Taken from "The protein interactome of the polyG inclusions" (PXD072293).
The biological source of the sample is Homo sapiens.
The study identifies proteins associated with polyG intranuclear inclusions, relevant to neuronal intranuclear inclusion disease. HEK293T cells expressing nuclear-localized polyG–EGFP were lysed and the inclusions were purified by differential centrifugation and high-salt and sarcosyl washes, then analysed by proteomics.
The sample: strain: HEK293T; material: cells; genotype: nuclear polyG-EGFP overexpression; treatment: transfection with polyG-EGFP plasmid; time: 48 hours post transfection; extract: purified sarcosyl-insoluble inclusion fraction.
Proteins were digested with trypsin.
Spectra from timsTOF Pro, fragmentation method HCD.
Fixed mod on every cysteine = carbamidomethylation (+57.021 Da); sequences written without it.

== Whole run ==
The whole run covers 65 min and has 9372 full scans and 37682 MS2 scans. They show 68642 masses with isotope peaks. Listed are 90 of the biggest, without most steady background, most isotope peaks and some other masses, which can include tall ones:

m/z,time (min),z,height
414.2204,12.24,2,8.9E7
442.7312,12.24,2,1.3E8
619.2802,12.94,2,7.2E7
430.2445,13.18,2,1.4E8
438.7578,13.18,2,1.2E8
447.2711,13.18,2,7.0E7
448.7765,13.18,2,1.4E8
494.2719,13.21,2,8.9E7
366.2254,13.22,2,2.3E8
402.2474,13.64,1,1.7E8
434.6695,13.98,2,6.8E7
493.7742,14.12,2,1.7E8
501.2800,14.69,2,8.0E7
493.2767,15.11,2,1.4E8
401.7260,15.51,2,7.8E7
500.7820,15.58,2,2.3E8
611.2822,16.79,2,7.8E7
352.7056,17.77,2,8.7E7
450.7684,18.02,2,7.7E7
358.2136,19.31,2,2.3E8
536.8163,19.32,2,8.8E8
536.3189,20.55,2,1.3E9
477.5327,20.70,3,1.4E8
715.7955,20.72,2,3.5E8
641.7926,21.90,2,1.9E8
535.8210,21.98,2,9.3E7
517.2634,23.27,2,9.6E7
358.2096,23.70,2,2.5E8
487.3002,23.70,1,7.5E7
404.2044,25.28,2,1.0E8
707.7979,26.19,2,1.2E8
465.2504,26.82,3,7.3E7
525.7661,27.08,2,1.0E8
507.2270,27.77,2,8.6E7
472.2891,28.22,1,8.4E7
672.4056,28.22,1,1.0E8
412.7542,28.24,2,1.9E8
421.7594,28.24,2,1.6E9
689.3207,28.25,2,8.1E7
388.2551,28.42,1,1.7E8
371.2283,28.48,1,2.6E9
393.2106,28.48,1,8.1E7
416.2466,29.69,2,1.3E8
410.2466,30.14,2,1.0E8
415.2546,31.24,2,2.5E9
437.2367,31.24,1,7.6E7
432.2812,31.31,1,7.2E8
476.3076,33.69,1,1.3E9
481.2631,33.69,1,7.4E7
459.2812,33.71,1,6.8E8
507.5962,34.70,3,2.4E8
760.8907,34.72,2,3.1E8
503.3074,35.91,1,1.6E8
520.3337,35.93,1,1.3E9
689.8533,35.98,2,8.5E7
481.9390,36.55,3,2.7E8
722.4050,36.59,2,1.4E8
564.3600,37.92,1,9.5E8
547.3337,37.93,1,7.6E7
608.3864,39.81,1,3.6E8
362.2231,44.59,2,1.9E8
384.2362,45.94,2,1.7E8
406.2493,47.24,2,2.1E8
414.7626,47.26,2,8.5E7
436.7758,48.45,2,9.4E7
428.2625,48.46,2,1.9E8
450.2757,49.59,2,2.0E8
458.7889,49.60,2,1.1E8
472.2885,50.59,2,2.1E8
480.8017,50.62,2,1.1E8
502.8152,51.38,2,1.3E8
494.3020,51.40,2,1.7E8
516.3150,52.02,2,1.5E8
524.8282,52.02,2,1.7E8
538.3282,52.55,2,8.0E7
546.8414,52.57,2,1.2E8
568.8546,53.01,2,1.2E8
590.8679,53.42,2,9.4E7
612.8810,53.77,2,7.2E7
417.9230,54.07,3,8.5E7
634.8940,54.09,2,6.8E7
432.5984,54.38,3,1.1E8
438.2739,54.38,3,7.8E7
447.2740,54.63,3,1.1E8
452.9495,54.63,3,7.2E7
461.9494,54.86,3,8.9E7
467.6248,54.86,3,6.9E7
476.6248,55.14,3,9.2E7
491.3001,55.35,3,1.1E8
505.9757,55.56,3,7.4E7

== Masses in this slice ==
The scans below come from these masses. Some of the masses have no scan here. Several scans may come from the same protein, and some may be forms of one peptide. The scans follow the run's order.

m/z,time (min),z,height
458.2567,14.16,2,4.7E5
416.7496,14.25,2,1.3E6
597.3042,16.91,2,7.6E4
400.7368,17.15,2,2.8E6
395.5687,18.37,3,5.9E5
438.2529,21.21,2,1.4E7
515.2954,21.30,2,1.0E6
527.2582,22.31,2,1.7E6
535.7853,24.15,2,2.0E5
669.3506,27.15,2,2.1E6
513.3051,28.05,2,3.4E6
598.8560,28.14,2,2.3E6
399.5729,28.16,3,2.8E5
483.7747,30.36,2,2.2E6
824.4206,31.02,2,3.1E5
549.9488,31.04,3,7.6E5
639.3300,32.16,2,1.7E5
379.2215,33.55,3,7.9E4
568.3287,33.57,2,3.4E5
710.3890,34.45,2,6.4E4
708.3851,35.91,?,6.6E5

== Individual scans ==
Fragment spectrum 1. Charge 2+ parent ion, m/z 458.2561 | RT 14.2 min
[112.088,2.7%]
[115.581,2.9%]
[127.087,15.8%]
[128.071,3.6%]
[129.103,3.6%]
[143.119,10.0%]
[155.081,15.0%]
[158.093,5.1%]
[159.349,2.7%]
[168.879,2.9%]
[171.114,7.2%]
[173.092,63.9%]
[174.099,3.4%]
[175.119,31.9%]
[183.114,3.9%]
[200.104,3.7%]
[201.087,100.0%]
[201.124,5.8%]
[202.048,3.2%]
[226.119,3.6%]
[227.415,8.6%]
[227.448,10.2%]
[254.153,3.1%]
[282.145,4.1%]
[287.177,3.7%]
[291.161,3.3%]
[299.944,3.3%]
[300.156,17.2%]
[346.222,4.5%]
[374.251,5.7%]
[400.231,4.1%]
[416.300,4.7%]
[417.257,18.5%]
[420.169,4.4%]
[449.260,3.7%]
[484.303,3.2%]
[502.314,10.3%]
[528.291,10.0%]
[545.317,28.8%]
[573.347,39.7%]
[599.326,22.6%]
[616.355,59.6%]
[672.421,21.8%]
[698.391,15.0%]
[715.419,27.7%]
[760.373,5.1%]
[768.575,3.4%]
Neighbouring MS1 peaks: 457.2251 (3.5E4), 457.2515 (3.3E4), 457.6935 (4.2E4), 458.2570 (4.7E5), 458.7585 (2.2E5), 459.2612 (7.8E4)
Top hit: AEVAQAK[Carbamyl]R (strong)
From: Activator of basal transcription 1 (ABT1, Q9ULW3)
Marked peaks: 112.088 is Imm-R-NH3, 143.119 is int VA-CO, 158.093 is y1-NH3, 171.114 is int VA, 173.092 is a2, 175.119 is y1, 200.104 is int AQ, 201.087 is b2, 282.145 is b3-H2O, 300.156 is b3, 346.222 is y2, 400.231 is y3-NH3, 417.257 is y3, 528.291 is y4-NH3, 545.317 is y4, 599.326 is y5-NH3, 616.355 is y5, 698.391 is y6-NH3, 715.419 is y6

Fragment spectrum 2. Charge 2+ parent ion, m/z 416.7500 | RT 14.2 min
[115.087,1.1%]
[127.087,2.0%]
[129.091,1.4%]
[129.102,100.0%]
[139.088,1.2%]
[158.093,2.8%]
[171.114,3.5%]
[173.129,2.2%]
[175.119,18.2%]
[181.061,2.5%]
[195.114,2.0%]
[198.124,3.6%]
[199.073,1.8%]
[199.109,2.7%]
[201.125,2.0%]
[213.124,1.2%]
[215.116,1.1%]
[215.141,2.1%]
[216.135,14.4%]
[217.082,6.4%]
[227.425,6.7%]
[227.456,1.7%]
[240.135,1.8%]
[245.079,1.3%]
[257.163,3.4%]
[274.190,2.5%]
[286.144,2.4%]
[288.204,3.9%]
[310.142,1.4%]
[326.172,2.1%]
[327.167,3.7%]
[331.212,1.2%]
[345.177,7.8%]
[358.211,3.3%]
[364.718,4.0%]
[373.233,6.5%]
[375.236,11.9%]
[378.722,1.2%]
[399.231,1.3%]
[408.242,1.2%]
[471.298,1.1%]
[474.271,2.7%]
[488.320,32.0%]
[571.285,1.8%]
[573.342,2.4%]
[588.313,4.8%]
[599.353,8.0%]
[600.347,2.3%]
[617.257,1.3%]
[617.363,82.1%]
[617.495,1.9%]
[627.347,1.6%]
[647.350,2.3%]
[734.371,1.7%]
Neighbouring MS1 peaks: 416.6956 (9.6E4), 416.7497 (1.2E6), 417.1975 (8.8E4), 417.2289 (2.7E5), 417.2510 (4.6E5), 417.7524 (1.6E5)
Top hit: SKEITVR (very strong)
From: Probable ATP-dependent RNA helicase DDX5 (DDX5, P17844)
Marked peaks: 158.093 is y1-NH3, 173.129 is int TV-CO, 175.119 is y1, 198.124 is b2-H2O, 199.109 is b2-NH3, 201.125 is int TV, 215.141 is int IT, 216.135 is b2, 257.163 is y2-NH3, 274.190 is y2, 327.167 is b3-H2O, 345.177 is b3, 358.211 is y3-NH3, 364.718 is y6-NH3^2, 373.233 is y6^2, 375.236 is y3, 471.298 is y4-NH3, 488.320 is y4, 599.353 is y5-H2O, 617.363 is y5

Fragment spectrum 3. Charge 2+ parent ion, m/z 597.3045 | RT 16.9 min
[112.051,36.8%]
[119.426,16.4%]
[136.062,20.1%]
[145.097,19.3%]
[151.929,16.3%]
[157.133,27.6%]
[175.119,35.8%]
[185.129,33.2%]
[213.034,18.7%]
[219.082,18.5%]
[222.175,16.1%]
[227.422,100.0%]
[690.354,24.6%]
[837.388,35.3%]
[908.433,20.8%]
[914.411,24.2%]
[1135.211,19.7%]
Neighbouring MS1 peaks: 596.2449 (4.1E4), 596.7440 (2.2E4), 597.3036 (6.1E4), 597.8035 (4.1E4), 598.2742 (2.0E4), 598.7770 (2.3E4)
Top hit: LATAM[Oxidation]AGK[Carbamyl]TDR (moderate)
From: Protein SDA1 homolog (SDAD1, Q9NVU7), if the peptide is right
Marked peaks: 157.133 is a2, 175.119 is y1, 185.129 is b2, 690.354 is y6, 837.388 is y7, 908.433 is y8

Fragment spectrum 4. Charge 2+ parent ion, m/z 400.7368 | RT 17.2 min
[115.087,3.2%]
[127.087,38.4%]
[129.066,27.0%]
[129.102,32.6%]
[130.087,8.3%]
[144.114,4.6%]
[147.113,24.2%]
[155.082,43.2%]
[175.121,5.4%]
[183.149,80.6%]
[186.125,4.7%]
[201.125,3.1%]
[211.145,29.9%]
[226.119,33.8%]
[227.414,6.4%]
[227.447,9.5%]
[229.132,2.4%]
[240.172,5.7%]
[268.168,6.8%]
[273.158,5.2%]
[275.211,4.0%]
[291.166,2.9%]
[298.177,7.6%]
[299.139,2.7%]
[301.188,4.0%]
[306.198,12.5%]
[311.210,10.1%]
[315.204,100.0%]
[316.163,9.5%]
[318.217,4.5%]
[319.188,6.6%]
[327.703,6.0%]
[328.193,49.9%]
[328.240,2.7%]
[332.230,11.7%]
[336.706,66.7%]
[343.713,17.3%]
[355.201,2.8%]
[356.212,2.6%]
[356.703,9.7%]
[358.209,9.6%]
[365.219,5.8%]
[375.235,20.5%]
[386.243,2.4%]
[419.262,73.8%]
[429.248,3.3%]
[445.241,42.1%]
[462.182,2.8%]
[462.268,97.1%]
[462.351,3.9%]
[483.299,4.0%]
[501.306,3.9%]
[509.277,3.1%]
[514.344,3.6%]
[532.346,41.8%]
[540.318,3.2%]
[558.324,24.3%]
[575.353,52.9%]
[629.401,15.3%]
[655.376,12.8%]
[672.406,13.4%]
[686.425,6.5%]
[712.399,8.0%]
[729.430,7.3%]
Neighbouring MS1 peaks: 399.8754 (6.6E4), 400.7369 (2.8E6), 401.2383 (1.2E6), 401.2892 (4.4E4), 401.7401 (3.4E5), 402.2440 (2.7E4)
Top hit: AGPLSGK[Carbamyl]K (strong)
From: Probable ATP-dependent RNA helicase DDX5 (DDX5, P17844)
Marked peaks: 127.087 is int GP-CO, 129.066 is b2, 129.102 is y1-H2O, 130.087 is y1-NH3, 147.113 is y1, 155.082 is int GP, 183.149 is int PL-CO, 201.125 is int LS, 211.145 is int PL, 226.119 is b3, 229.132 is int GK[Carbamyl], 268.168 is int GPL, 298.177 is int PLS, 301.188 is y2-NH3, 316.163 is int SGK[Carbamyl], 318.217 is y2, 327.703 is y6-H2O^2, 328.193 is y6-NH3^2, 336.706 is y6^2, 355.201 is int GPLS, 356.212 is y7-H2O^2, 356.703 is y7-NH3^2, 358.209 is y3-NH3, 365.219 is y7^2, 375.235 is y3, 429.248 is int LSGK[Carbamyl], 445.241 is y4-NH3, 462.268 is y4, 558.324 is y5-NH3, 575.353 is y5, 655.376 is y6-NH3, 672.406 is y6, 712.399 is y7-NH3, 729.430 is y7

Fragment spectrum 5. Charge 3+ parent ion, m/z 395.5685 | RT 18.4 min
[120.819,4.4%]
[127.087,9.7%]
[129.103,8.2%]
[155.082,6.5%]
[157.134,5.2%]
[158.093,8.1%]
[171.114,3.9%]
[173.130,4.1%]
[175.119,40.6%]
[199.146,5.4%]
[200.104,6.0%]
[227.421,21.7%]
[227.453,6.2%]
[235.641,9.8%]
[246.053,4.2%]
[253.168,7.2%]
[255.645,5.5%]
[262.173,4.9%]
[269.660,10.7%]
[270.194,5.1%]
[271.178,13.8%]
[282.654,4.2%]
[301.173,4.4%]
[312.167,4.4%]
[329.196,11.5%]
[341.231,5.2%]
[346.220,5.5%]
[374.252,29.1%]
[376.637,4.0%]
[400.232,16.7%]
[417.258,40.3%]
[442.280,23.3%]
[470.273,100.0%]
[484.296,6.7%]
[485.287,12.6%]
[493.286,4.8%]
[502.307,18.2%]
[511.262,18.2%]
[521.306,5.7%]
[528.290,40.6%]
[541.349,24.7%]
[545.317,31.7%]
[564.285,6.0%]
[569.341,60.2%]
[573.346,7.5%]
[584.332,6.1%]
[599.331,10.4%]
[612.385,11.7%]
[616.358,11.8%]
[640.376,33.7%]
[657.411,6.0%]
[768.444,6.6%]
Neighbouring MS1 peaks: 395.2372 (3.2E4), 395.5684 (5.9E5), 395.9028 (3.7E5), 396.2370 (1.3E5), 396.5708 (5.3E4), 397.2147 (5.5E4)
Compared with scan 1, this peptide measures about 269.19 Da heavier. Recurring here: scan 1's y1, y2, y3, y4 and y5. Moved by the same mass: that scan's b2 to 470.273 (b4 here), b3 to 569.341 (b5 here).
Top hit: LRAEVAQAK[Carbamyl]R (strong)
From: Activator of basal transcription 1 (ABT1, Q9ULW3)
Marked peaks: 127.087 is b2-NH3^2, 158.093 is y1-NH3, 171.114 is int VA, 175.119 is y1, 200.104 is int AQ, 235.641 is b4^2, 253.168 is b2-NH3, 270.194 is b2, 329.196 is y2-NH3, 341.231 is b3, 346.220 is y2, 400.232 is y3-NH3, 417.258 is y3, 442.280 is a4, 470.273 is b4, 528.290 is y4-NH3, 541.349 is a5, 545.317 is y4, 569.341 is b5, 599.331 is y5-NH3, 612.385 is a6, 616.358 is y5, 640.376 is b6, 768.444 is b7

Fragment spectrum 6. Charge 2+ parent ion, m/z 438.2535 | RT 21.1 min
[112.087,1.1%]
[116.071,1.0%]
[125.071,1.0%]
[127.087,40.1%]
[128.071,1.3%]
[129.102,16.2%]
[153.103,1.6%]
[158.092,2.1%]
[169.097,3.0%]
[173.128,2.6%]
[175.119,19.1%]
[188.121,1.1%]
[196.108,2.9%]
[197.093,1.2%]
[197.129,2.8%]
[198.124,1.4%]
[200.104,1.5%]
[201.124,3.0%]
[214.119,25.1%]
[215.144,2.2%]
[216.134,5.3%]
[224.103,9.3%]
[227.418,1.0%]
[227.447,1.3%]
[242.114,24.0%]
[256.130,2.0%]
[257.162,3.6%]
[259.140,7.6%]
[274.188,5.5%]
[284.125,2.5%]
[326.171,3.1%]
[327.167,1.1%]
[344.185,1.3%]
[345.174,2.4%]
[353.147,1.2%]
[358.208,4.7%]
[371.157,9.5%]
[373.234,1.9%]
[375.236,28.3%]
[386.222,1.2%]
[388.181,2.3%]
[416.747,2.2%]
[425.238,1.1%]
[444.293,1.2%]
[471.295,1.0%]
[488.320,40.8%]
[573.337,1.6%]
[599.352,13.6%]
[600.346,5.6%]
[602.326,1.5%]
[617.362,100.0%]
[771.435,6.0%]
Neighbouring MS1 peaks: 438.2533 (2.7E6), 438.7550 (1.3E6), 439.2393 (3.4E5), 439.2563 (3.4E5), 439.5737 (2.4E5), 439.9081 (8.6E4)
Relative to scan 2, this peptide measures about 43.01 Da heavier. The peaks in common include scan 2's y1, y2, y3, y4 and y5. Shifted by that mass: scan 2's b2 to 259.140, b3 to 388.181.
Top hit: SK[Carbamyl]EITVR (moderate); alternatively [Carbamyl]-SKEITVR (very weak)
From: Probable ATP-dependent RNA helicase DDX5 (DDX5, P17844)
Marked peaks (top candidate): 112.087 is Imm-R-NH3, 158.092 is y1-NH3, 173.128 is int TV-CO, 175.119 is y1, 201.124 is int TV, 242.114 is b2-NH3, 257.162 is y2-NH3, 259.140 is b2, 274.188 is y2, 326.171 is int EIT-H2O, 344.185 is int EIT, 358.208 is y3-NH3, 371.157 is b3-NH3, 375.236 is y3, 386.222 is y6-NH3^2, 388.181 is b3, 471.295 is y4-NH3, 488.320 is y4, 599.352 is y5-H2O, 617.362 is y5, 771.435 is y6-NH3

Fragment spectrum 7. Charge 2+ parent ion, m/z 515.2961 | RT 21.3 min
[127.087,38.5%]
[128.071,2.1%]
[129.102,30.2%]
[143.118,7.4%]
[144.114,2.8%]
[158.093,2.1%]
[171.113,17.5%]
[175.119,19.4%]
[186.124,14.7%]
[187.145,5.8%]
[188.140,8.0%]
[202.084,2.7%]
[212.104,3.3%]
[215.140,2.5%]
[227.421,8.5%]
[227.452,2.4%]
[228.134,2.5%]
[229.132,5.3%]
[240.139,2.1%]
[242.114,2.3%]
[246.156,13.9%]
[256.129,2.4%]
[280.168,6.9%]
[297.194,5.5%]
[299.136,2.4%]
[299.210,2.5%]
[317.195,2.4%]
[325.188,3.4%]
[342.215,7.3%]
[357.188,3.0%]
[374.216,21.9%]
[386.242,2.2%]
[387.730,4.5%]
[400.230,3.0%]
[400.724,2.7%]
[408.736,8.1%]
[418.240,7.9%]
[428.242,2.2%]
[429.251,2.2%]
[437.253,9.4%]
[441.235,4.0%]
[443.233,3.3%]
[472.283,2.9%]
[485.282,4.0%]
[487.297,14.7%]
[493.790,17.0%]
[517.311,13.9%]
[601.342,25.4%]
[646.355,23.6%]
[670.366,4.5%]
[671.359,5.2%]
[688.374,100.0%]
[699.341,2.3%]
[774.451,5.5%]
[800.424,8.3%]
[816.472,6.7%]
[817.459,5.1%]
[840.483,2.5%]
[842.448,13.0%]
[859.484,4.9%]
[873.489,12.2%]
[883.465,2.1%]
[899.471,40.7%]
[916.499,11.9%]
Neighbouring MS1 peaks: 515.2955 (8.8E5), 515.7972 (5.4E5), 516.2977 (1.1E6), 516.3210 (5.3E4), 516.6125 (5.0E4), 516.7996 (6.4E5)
Top hit: LGK[Carbamyl]SNIQAR (moderate); alternatively [Carbamyl]-LGKSNIQAR (very weak)
From: Chromatin target of PRMT1 protein (CHTOP, Q9Y3Y2)
Marked peaks (top candidate): 143.118 is a2, 158.093 is y1-NH3, 171.113 is b2, 175.119 is y1, 202.084 is int SN, 228.134 is int NI, 229.132 is y2-NH3, 246.156 is y2, 325.188 is b3-NH3, 342.215 is b3, 357.188 is y3-NH3, 374.216 is y3, 428.242 is b8^2, 429.251 is b4, 487.297 is y4, 601.342 is y5, 670.366 is y6-H2O, 671.359 is y6-NH3, 688.374 is y6, 842.448 is y7-NH3, 859.484 is y7, 899.471 is y8-NH3, 916.499 is y8

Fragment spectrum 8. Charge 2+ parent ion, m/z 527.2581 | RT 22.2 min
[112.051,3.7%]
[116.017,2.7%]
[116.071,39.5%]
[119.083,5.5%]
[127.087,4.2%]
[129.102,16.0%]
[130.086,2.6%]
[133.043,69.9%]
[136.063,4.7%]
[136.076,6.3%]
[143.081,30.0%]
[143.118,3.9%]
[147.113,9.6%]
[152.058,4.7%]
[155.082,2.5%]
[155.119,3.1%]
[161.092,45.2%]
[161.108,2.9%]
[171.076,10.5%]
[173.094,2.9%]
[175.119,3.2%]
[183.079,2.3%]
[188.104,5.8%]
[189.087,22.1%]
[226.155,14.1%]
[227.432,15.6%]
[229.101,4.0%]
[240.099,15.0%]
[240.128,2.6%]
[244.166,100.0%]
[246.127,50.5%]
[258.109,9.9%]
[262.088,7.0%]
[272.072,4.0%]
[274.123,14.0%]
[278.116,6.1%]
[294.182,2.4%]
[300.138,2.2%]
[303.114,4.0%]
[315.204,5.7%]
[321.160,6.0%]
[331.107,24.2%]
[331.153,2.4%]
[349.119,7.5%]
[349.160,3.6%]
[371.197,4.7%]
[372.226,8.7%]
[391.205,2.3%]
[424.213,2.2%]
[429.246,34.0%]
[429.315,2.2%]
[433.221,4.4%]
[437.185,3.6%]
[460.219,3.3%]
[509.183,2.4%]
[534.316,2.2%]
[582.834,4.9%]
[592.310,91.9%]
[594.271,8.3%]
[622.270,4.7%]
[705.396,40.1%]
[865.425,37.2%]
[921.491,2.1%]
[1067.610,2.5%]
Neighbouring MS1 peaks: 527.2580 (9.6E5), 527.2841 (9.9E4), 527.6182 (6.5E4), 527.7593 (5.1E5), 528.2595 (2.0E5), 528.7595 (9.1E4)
Top hit: STCIYGGAPK (very strong)
From: Probable ATP-dependent RNA helicase DDX5 (DDX5, P17844) (or a close relative)
Marked peaks: 129.102 is y1-H2O, 130.086 is y1-NH3, 133.043 is Imm-C(cam), 136.076 is Imm-Y, 147.113 is y1, 161.092 is a2, 171.076 is b2-H2O, 189.087 is b2, 226.155 is y2-H2O, 244.166 is y2, 246.127 is int CI-CO, 262.088 is int TC, 274.123 is int CI, 278.116 is int YGG, 315.204 is y3, 331.107 is b3-H2O, 349.119 is b3, 372.226 is y4, 429.246 is y5, 433.221 is y8^2, 437.185 is int CIY, 592.310 is y6, 705.396 is y7, 865.425 is y8

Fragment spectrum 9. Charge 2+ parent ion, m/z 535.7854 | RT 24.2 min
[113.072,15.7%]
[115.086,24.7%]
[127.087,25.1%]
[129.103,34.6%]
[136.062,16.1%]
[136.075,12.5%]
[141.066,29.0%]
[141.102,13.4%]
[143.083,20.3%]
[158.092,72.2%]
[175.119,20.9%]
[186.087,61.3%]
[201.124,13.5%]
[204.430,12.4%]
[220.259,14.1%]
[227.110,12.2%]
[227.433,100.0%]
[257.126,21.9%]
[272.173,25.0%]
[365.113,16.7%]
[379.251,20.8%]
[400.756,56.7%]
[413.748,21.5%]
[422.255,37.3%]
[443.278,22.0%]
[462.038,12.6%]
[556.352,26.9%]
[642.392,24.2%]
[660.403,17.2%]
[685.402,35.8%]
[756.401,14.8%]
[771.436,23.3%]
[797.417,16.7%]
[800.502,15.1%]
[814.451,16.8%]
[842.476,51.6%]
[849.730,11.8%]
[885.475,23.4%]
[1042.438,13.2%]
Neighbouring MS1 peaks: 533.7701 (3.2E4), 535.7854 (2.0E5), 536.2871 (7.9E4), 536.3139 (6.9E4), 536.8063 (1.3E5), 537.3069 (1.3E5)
Top hit: NAAEELK[Carbamyl]PR (strong)
From: mRNA export factor RAE1 (RAE1, P78406)
Marked peaks: 158.092 is a2, 175.119 is y1, 186.087 is b2, 257.126 is b3, 272.173 is y2, 443.278 is y3, 556.352 is y4, 685.402 is y5, 797.417 is y6-NH3, 814.451 is y6, 885.475 is y7

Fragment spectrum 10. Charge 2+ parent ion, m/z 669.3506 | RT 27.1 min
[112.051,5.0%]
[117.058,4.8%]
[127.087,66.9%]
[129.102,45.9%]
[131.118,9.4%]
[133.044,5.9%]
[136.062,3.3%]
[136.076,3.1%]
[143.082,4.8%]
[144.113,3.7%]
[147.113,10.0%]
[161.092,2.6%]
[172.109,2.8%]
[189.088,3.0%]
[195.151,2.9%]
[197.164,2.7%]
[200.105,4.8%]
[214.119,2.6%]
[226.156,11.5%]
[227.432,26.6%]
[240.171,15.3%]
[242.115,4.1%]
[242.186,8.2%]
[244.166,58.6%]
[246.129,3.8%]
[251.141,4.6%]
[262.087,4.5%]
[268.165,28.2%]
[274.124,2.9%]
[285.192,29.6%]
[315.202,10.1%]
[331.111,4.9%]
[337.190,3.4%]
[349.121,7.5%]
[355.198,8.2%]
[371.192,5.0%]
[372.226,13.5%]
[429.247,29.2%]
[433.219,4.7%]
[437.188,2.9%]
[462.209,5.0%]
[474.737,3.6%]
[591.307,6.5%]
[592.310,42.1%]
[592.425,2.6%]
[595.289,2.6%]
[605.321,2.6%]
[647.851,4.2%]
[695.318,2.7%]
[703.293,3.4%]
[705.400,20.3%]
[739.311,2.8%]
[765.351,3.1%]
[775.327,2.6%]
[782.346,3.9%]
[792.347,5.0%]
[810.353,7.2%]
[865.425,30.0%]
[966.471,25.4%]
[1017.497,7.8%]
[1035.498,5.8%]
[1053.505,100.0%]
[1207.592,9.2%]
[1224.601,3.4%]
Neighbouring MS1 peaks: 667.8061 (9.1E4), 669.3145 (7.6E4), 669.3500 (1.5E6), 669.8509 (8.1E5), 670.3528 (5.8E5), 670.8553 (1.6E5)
Relative to scan 8, the neutral mass is about 284.18 Da heavier. The peaks in common include that scan's y1, y2, y3, y5, y6, y7, y8 and y8^2.
Top hit: LK[Carbamyl]STCIYGGAPK (strong)
From: Probable ATP-dependent RNA helicase DDX5 (DDX5, P17844) (or a close relative)
Marked peaks: 129.102 is y1-H2O, 133.044 is Imm-C(cam), 136.076 is Imm-Y, 147.113 is y1, 161.092 is int ST-CO, 189.088 is int ST, 226.156 is y2-H2O, 244.166 is y2, 246.129 is int CI-CO, 262.087 is int TC, 268.165 is b2-NH3, 274.124 is int CI, 285.192 is b2, 315.202 is y3, 349.121 is int STC, 355.198 is b3-NH3, 372.226 is b3, 429.247 is y5, 433.219 is y8^2, 437.188 is int CIY, 474.737 is b8-H2O^2, 592.310 is y6, 705.400 is y7, 865.425 is y8, 966.471 is b8, 1035.498 is y10-H2O, 1053.505 is y10, 1224.601 is y11

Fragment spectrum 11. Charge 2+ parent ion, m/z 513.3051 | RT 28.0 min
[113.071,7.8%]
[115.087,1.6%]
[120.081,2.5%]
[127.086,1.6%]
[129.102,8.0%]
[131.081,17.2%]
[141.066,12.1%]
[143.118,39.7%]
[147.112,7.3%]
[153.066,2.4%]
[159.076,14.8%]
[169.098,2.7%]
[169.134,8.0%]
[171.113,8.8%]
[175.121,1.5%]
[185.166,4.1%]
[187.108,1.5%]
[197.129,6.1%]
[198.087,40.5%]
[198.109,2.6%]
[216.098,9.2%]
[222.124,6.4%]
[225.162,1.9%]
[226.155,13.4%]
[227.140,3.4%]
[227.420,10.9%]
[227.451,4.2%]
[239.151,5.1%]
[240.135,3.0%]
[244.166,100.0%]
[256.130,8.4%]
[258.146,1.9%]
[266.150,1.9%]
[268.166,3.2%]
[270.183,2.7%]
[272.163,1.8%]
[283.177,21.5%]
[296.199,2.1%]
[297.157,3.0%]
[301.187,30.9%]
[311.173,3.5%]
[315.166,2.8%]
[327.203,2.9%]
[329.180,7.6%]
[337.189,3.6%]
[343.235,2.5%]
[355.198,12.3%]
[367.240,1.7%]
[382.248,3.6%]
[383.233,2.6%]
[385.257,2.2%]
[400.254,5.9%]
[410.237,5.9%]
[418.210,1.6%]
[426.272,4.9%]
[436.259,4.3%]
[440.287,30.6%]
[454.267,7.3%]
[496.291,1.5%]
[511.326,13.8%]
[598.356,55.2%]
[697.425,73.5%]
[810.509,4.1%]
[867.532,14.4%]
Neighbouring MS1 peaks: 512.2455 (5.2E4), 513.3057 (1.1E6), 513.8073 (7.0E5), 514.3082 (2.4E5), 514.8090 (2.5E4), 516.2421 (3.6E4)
Top hit: GTGIVSAPVPK (very strong)
From: Small ribosomal subunit protein uS5 (RPS2, P15880)
Marked peaks: 129.102 is y1-H2O, 131.081 is a2, 141.066 is b2-H2O, 143.118 is int GI-CO, 147.112 is y1, 159.076 is b2, 169.098 is int AP, 169.134 is int PV-CO, 171.113 is int GI, 187.108 is int VS, 197.129 is int PV, 198.087 is b3-H2O, 216.098 is b3, 226.155 is y2-H2O, 227.140 is y2-NH3, 240.135 is int VSA-H2O, 244.166 is y2, 256.130 is int SAP, 258.146 is int VSA, 268.166 is int APV, 270.183 is int GIV, 272.163 is int TGI, 301.187 is a4, 311.173 is b4-H2O, 329.180 is b4, 343.235 is y3, 355.198 is int VSAP, 410.237 is b5-H2O, 440.287 is y4, 511.326 is y5, 598.356 is y6, 697.425 is y7, 810.509 is y8, 867.532 is y9

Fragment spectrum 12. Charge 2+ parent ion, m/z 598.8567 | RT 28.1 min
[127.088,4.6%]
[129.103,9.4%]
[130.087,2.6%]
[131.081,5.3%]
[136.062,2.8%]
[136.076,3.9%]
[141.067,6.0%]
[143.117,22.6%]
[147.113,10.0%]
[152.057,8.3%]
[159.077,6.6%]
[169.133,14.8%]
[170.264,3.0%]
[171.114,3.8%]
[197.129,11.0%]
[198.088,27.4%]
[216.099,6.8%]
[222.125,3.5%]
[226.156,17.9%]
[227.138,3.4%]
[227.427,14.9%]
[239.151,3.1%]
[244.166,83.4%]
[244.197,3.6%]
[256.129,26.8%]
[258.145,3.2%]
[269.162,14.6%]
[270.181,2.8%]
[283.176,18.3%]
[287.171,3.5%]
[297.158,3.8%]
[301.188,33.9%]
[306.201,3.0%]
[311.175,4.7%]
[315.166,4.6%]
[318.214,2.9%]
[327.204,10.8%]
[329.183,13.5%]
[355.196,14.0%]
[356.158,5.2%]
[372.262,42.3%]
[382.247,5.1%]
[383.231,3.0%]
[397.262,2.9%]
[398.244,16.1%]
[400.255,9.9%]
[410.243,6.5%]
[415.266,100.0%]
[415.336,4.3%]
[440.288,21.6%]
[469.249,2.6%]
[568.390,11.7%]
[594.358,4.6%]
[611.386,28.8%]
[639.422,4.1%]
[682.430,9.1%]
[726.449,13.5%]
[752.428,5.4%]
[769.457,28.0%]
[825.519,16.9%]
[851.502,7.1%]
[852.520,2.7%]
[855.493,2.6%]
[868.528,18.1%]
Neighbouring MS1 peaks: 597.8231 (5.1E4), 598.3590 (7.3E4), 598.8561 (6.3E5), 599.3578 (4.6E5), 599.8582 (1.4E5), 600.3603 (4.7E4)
Against scan 11, this peptide measures about 171.10 Da heavier. The peaks in common include that scan's b2, b3, b4 and y1. Shifted by that mass: that scan's y2 to 415.266 (y3 here), y4 to 611.386 (y5 here), y5 to 682.430 (y6 here), y6 to 769.457 (y7 here), y7 to 868.528 (y8 here).
Top hit: GTGIVSAPVPK[Carbamyl]K (strong)
From: Small ribosomal subunit protein uS5 (RPS2, P15880)
Marked peaks: 129.103 is y1-H2O, 130.087 is y1-NH3, 131.081 is a2, 141.067 is b2-H2O, 143.117 is int GI-CO, 147.113 is y1, 159.077 is b2, 169.133 is int PV-CO, 171.114 is int GI, 197.129 is int PV, 198.088 is b3-H2O, 216.099 is b3, 256.129 is int SAP, 258.145 is int VSA, 269.162 is int PK[Carbamyl], 270.181 is int GIV, 301.188 is y2-NH3, 311.175 is b4-H2O, 318.214 is y2, 329.183 is b4, 355.196 is int VSAP, 398.244 is y3-NH3, 410.243 is b5-H2O, 415.266 is y3, 594.358 is y5-NH3, 611.386 is y5, 682.430 is y6, 752.428 is y7-NH3, 769.457 is y7, 851.502 is y8-NH3, 868.528 is y8

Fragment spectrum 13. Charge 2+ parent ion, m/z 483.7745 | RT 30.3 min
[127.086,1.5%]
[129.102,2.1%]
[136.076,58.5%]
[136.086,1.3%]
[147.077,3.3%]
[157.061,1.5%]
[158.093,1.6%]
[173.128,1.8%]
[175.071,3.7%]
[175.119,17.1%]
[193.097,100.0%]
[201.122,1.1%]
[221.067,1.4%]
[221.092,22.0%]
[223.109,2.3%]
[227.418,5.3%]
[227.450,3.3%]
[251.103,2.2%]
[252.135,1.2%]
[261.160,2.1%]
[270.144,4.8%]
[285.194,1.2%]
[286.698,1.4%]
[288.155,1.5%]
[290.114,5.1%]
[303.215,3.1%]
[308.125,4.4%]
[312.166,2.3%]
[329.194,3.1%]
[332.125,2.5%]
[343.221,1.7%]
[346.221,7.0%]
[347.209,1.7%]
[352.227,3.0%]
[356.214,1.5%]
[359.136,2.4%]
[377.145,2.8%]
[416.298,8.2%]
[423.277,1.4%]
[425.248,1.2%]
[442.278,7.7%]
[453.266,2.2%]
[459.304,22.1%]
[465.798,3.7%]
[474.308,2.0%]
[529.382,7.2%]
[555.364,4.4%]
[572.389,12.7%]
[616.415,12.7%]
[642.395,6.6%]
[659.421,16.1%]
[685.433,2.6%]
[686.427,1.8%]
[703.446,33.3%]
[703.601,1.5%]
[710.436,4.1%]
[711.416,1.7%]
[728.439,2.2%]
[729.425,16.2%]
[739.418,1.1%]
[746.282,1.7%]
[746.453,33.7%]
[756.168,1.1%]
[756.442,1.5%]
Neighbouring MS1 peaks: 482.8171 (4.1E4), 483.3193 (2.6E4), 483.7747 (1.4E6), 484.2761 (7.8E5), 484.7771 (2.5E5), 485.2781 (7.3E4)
Top hit: GYSSLLK[Carbamyl]R (strong)
From: Probable ATP-dependent RNA helicase DDX5 (DDX5, P17844)
Marked peaks: 136.076 is Imm-Y, 147.077 is int SS-CO, 157.061 is int SS-H2O, 158.093 is y1-NH3, 173.128 is int SL-CO, 175.071 is int SS, 175.119 is y1, 193.097 is a2, 201.122 is int SL, 221.092 is b2, 223.109 is int YS-CO, 251.103 is int YS, 270.144 is int SSL-H2O, 285.194 is int LK[Carbamyl], 286.698 is y4^2, 288.155 is int SSL, 290.114 is b3-H2O, 308.125 is b3, 329.194 is y2-NH3, 346.221 is y2, 377.145 is b4-H2O, 442.278 is y3-NH3, 459.304 is y3, 555.364 is y4-NH3, 572.389 is y4, 642.395 is y5-NH3, 659.421 is y5, 728.439 is y6-H2O, 729.425 is y6-NH3, 746.453 is y6

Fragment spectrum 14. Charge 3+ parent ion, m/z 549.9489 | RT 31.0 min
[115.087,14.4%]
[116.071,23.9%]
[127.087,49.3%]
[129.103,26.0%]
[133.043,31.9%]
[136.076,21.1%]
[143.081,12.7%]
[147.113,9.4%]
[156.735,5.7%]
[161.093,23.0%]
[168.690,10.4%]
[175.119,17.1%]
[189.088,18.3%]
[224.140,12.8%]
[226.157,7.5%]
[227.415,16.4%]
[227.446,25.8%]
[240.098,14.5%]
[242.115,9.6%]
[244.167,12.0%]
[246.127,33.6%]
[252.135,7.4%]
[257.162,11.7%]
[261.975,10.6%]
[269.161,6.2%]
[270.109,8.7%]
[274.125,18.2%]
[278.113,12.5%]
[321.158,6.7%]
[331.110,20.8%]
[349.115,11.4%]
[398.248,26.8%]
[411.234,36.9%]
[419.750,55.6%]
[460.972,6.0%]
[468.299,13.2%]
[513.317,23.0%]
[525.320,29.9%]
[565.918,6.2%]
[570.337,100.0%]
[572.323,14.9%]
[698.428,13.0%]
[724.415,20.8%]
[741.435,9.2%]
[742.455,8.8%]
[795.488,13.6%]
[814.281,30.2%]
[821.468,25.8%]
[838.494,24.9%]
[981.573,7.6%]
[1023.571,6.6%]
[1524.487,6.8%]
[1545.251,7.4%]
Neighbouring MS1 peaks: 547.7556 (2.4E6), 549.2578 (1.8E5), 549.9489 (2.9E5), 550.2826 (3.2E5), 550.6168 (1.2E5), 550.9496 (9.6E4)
Compared with scan 8, the neutral mass is about 594.32 Da heavier. Recurring here: that scan's b2 and b3. Shifted by that mass: that scan's y1 to 741.435 (y6 here), y2 to 838.494 (y7 here), y5 to 1023.571 (y10 here).
Top hit: STCIYGGAPK[Carbamyl]GPQIR (strong)
From: Probable ATP-dependent RNA helicase DDX5 (DDX5, P17844) (or a close relative)
Marked peaks: 133.043 is Imm-C(cam), 136.076 is Imm-Y, 161.093 is a2, 175.119 is y1, 189.088 is b2, 246.127 is int CI-CO, 257.162 is y4^2, 269.161 is int PK[Carbamyl], 274.125 is int CI, 278.113 is int YGG, 331.110 is b3-H2O, 349.115 is b3, 411.234 is y7-NH3^2, 419.750 is y7^2, 513.317 is y4, 570.337 is y5, 724.415 is y6-NH3, 741.435 is y6, 821.468 is y7-NH3, 838.494 is y7, 1023.571 is y10

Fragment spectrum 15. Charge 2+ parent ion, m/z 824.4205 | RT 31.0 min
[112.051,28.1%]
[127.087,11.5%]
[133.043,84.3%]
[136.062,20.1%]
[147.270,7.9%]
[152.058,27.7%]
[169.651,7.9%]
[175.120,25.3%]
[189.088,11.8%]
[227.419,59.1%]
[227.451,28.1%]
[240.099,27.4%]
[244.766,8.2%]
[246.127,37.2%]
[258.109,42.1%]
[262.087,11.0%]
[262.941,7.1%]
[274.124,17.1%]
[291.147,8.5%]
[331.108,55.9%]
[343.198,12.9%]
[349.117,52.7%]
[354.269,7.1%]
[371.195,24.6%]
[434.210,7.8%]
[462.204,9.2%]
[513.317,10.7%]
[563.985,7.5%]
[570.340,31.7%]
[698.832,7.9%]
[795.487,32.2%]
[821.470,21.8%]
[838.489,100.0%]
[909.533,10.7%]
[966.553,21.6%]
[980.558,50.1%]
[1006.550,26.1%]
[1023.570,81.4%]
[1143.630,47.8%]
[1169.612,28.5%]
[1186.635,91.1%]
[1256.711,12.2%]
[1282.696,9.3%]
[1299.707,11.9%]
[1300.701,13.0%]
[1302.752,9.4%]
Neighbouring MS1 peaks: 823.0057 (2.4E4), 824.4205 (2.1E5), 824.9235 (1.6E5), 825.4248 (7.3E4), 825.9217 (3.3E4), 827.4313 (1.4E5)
Same neutral mass as scan 14, in a different charge state and at about the same time. The peaks in common include scan 14's b2, b3, y1, y4, y5, y7 and y10.
Top hit: STCIYGGAPK[Carbamyl]GPQIR (strong)
From: Probable ATP-dependent RNA helicase DDX5 (DDX5, P17844) (or a close relative)
Marked peaks: 133.043 is Imm-C(cam), 175.120 is y1, 189.088 is b2, 246.127 is int CI-CO, 262.087 is int TC, 274.124 is int CI, 331.108 is b3-H2O, 349.117 is b3, 434.210 is a4, 462.204 is b4, 513.317 is y4, 570.340 is y5, 821.470 is y7-NH3, 838.489 is y7, 909.533 is y8, 966.553 is y9, 1006.550 is y10-NH3, 1023.570 is y10, 1169.612 is y11-NH3, 1186.635 is y11, 1282.696 is y12-NH3, 1299.707 is y12, 1300.701 is y12 13C

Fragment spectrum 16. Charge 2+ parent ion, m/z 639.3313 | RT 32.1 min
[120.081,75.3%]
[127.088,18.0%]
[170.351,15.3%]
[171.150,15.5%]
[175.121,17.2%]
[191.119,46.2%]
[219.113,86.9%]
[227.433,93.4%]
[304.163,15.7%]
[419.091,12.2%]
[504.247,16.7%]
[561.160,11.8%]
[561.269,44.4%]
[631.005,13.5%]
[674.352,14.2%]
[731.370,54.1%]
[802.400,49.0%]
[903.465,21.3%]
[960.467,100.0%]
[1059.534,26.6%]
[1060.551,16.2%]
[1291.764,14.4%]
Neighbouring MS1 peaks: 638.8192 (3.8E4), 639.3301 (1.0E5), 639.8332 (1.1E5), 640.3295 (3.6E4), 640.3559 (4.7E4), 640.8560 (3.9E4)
Top hit: FAVGTAGLGAEER (very strong)
From: Beta-1,3-galactosyltransferase 6 (B3GALT6, Q96L58)
Marked peaks: 120.081 is Imm-F, 175.121 is y1, 191.119 is a2, 219.113 is b2, 304.163 is y2, 504.247 is y4, 561.269 is y5, 674.352 is y6, 731.370 is y7, 802.400 is y8, 903.465 is y9, 960.467 is y10, 1059.534 is y11

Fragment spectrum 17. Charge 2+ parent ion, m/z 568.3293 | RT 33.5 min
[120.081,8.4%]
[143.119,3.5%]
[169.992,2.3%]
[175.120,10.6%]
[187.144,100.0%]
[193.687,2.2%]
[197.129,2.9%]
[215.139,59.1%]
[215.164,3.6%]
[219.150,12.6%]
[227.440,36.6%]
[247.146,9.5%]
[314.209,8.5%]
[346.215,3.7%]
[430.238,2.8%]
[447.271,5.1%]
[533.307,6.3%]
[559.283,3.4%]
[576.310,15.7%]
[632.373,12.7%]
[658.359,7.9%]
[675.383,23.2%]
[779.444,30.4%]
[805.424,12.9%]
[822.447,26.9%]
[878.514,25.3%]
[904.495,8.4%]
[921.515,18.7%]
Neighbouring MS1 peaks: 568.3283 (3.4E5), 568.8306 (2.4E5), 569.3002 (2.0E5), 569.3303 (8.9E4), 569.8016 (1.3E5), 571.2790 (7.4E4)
Top hit: TIVFVETK[Carbamyl]R (strong)
From: Probable ATP-dependent RNA helicase DDX5 (DDX5, P17844)
Marked peaks: 120.081 is Imm-F, 175.120 is y1, 187.144 is a2, 197.129 is b2-H2O, 215.139 is b2, 219.150 is int VF-CO, 247.146 is int VF, 314.209 is b3, 346.215 is y2, 430.238 is y3-NH3, 447.271 is y3, 559.283 is y4-NH3, 576.310 is y4, 658.359 is y5-NH3, 675.383 is y5, 805.424 is y6-NH3, 822.447 is y6, 904.495 is y7-NH3, 921.515 is y7

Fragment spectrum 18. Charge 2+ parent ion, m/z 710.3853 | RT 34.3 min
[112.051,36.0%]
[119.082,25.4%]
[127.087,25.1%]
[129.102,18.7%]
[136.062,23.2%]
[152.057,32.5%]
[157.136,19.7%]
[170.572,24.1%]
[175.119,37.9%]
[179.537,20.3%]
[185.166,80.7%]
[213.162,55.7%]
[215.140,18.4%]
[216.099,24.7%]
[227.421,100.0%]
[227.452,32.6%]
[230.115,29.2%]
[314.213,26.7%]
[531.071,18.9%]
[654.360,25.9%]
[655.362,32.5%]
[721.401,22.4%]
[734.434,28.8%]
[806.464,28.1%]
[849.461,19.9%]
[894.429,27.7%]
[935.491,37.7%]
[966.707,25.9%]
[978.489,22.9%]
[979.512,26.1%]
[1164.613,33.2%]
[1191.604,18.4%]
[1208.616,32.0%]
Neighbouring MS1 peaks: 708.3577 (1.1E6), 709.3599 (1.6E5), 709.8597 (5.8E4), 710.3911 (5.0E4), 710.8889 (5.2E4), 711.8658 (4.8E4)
Top hit: VLTQEDFQK[Carbamyl]IR (strong)
From: Protein SDA1 homolog (SDAD1, Q9NVU7)
Marked peaks: 175.119 is y1, 185.166 is a2, 213.162 is b2, 314.213 is b3, 734.434 is y5, 849.461 is y6, 978.489 is y7

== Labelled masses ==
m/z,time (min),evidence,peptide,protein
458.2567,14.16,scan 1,AEVAQAK[Carbamyl]R,ABT1
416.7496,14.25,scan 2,SKEITVR,DDX5
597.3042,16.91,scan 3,LATAM[Oxidation]AGK[Carbamyl]TDR (uncertain),"SDAD1, if the peptide is right"
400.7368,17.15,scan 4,AGPLSGK[Carbamyl]K,DDX5
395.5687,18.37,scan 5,LRAEVAQAK[Carbamyl]R,ABT1
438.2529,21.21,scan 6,SK[Carbamyl]EITVR (site uncertain),DDX5
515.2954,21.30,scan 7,LGK[Carbamyl]SNIQAR (site uncertain),CHTOP
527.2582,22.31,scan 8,STCIYGGAPK,DDX5 (or a close relative)
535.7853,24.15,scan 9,NAAEELK[Carbamyl]PR,RAE1
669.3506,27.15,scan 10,LK[Carbamyl]STCIYGGAPK,DDX5 (or a close relative)
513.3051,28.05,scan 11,GTGIVSAPVPK,RPS2
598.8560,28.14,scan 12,GTGIVSAPVPK[Carbamyl]K,RPS2
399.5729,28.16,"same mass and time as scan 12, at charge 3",GTGIVSAPVPK[Carbamyl]K,RPS2
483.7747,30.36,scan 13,GYSSLLK[Carbamyl]R,DDX5
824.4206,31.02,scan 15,STCIYGGAPK[Carbamyl]GPQIR,DDX5 (or a close relative)
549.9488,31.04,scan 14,STCIYGGAPK[Carbamyl]GPQIR,DDX5 (or a close relative)
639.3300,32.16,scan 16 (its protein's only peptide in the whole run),FAVGTAGLGAEER,B3GALT6 (rests on one peptide)
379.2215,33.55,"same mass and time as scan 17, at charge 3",TIVFVETK[Carbamyl]R,DDX5
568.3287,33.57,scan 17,TIVFVETK[Carbamyl]R,DDX5
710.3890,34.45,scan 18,VLTQEDFQK[Carbamyl]IR,SDAD1
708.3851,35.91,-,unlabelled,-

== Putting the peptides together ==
- Scans 1 and 5: 2 peptides of Activator of basal transcription 1 (ABT1, Q9ULW3). These scans cover residues 171-180 of its 272 residues.
- Scans 2, 4, 6, 8, 10, 13, 14, 15 and 17: 7 peptides of Probable ATP-dependent RNA helicase DDX5 (DDX5, P17844). These scans cover residues 26-33, 79-85, 196-212, 344-352 and 517-524 of its 614 residues. 3 of the peptides could also come from a close relative.
- Scans 11 and 12: 2 peptides of Small ribosomal subunit protein uS5 (RPS2, P15880). These scans cover residues 201-212 of its 293 residues.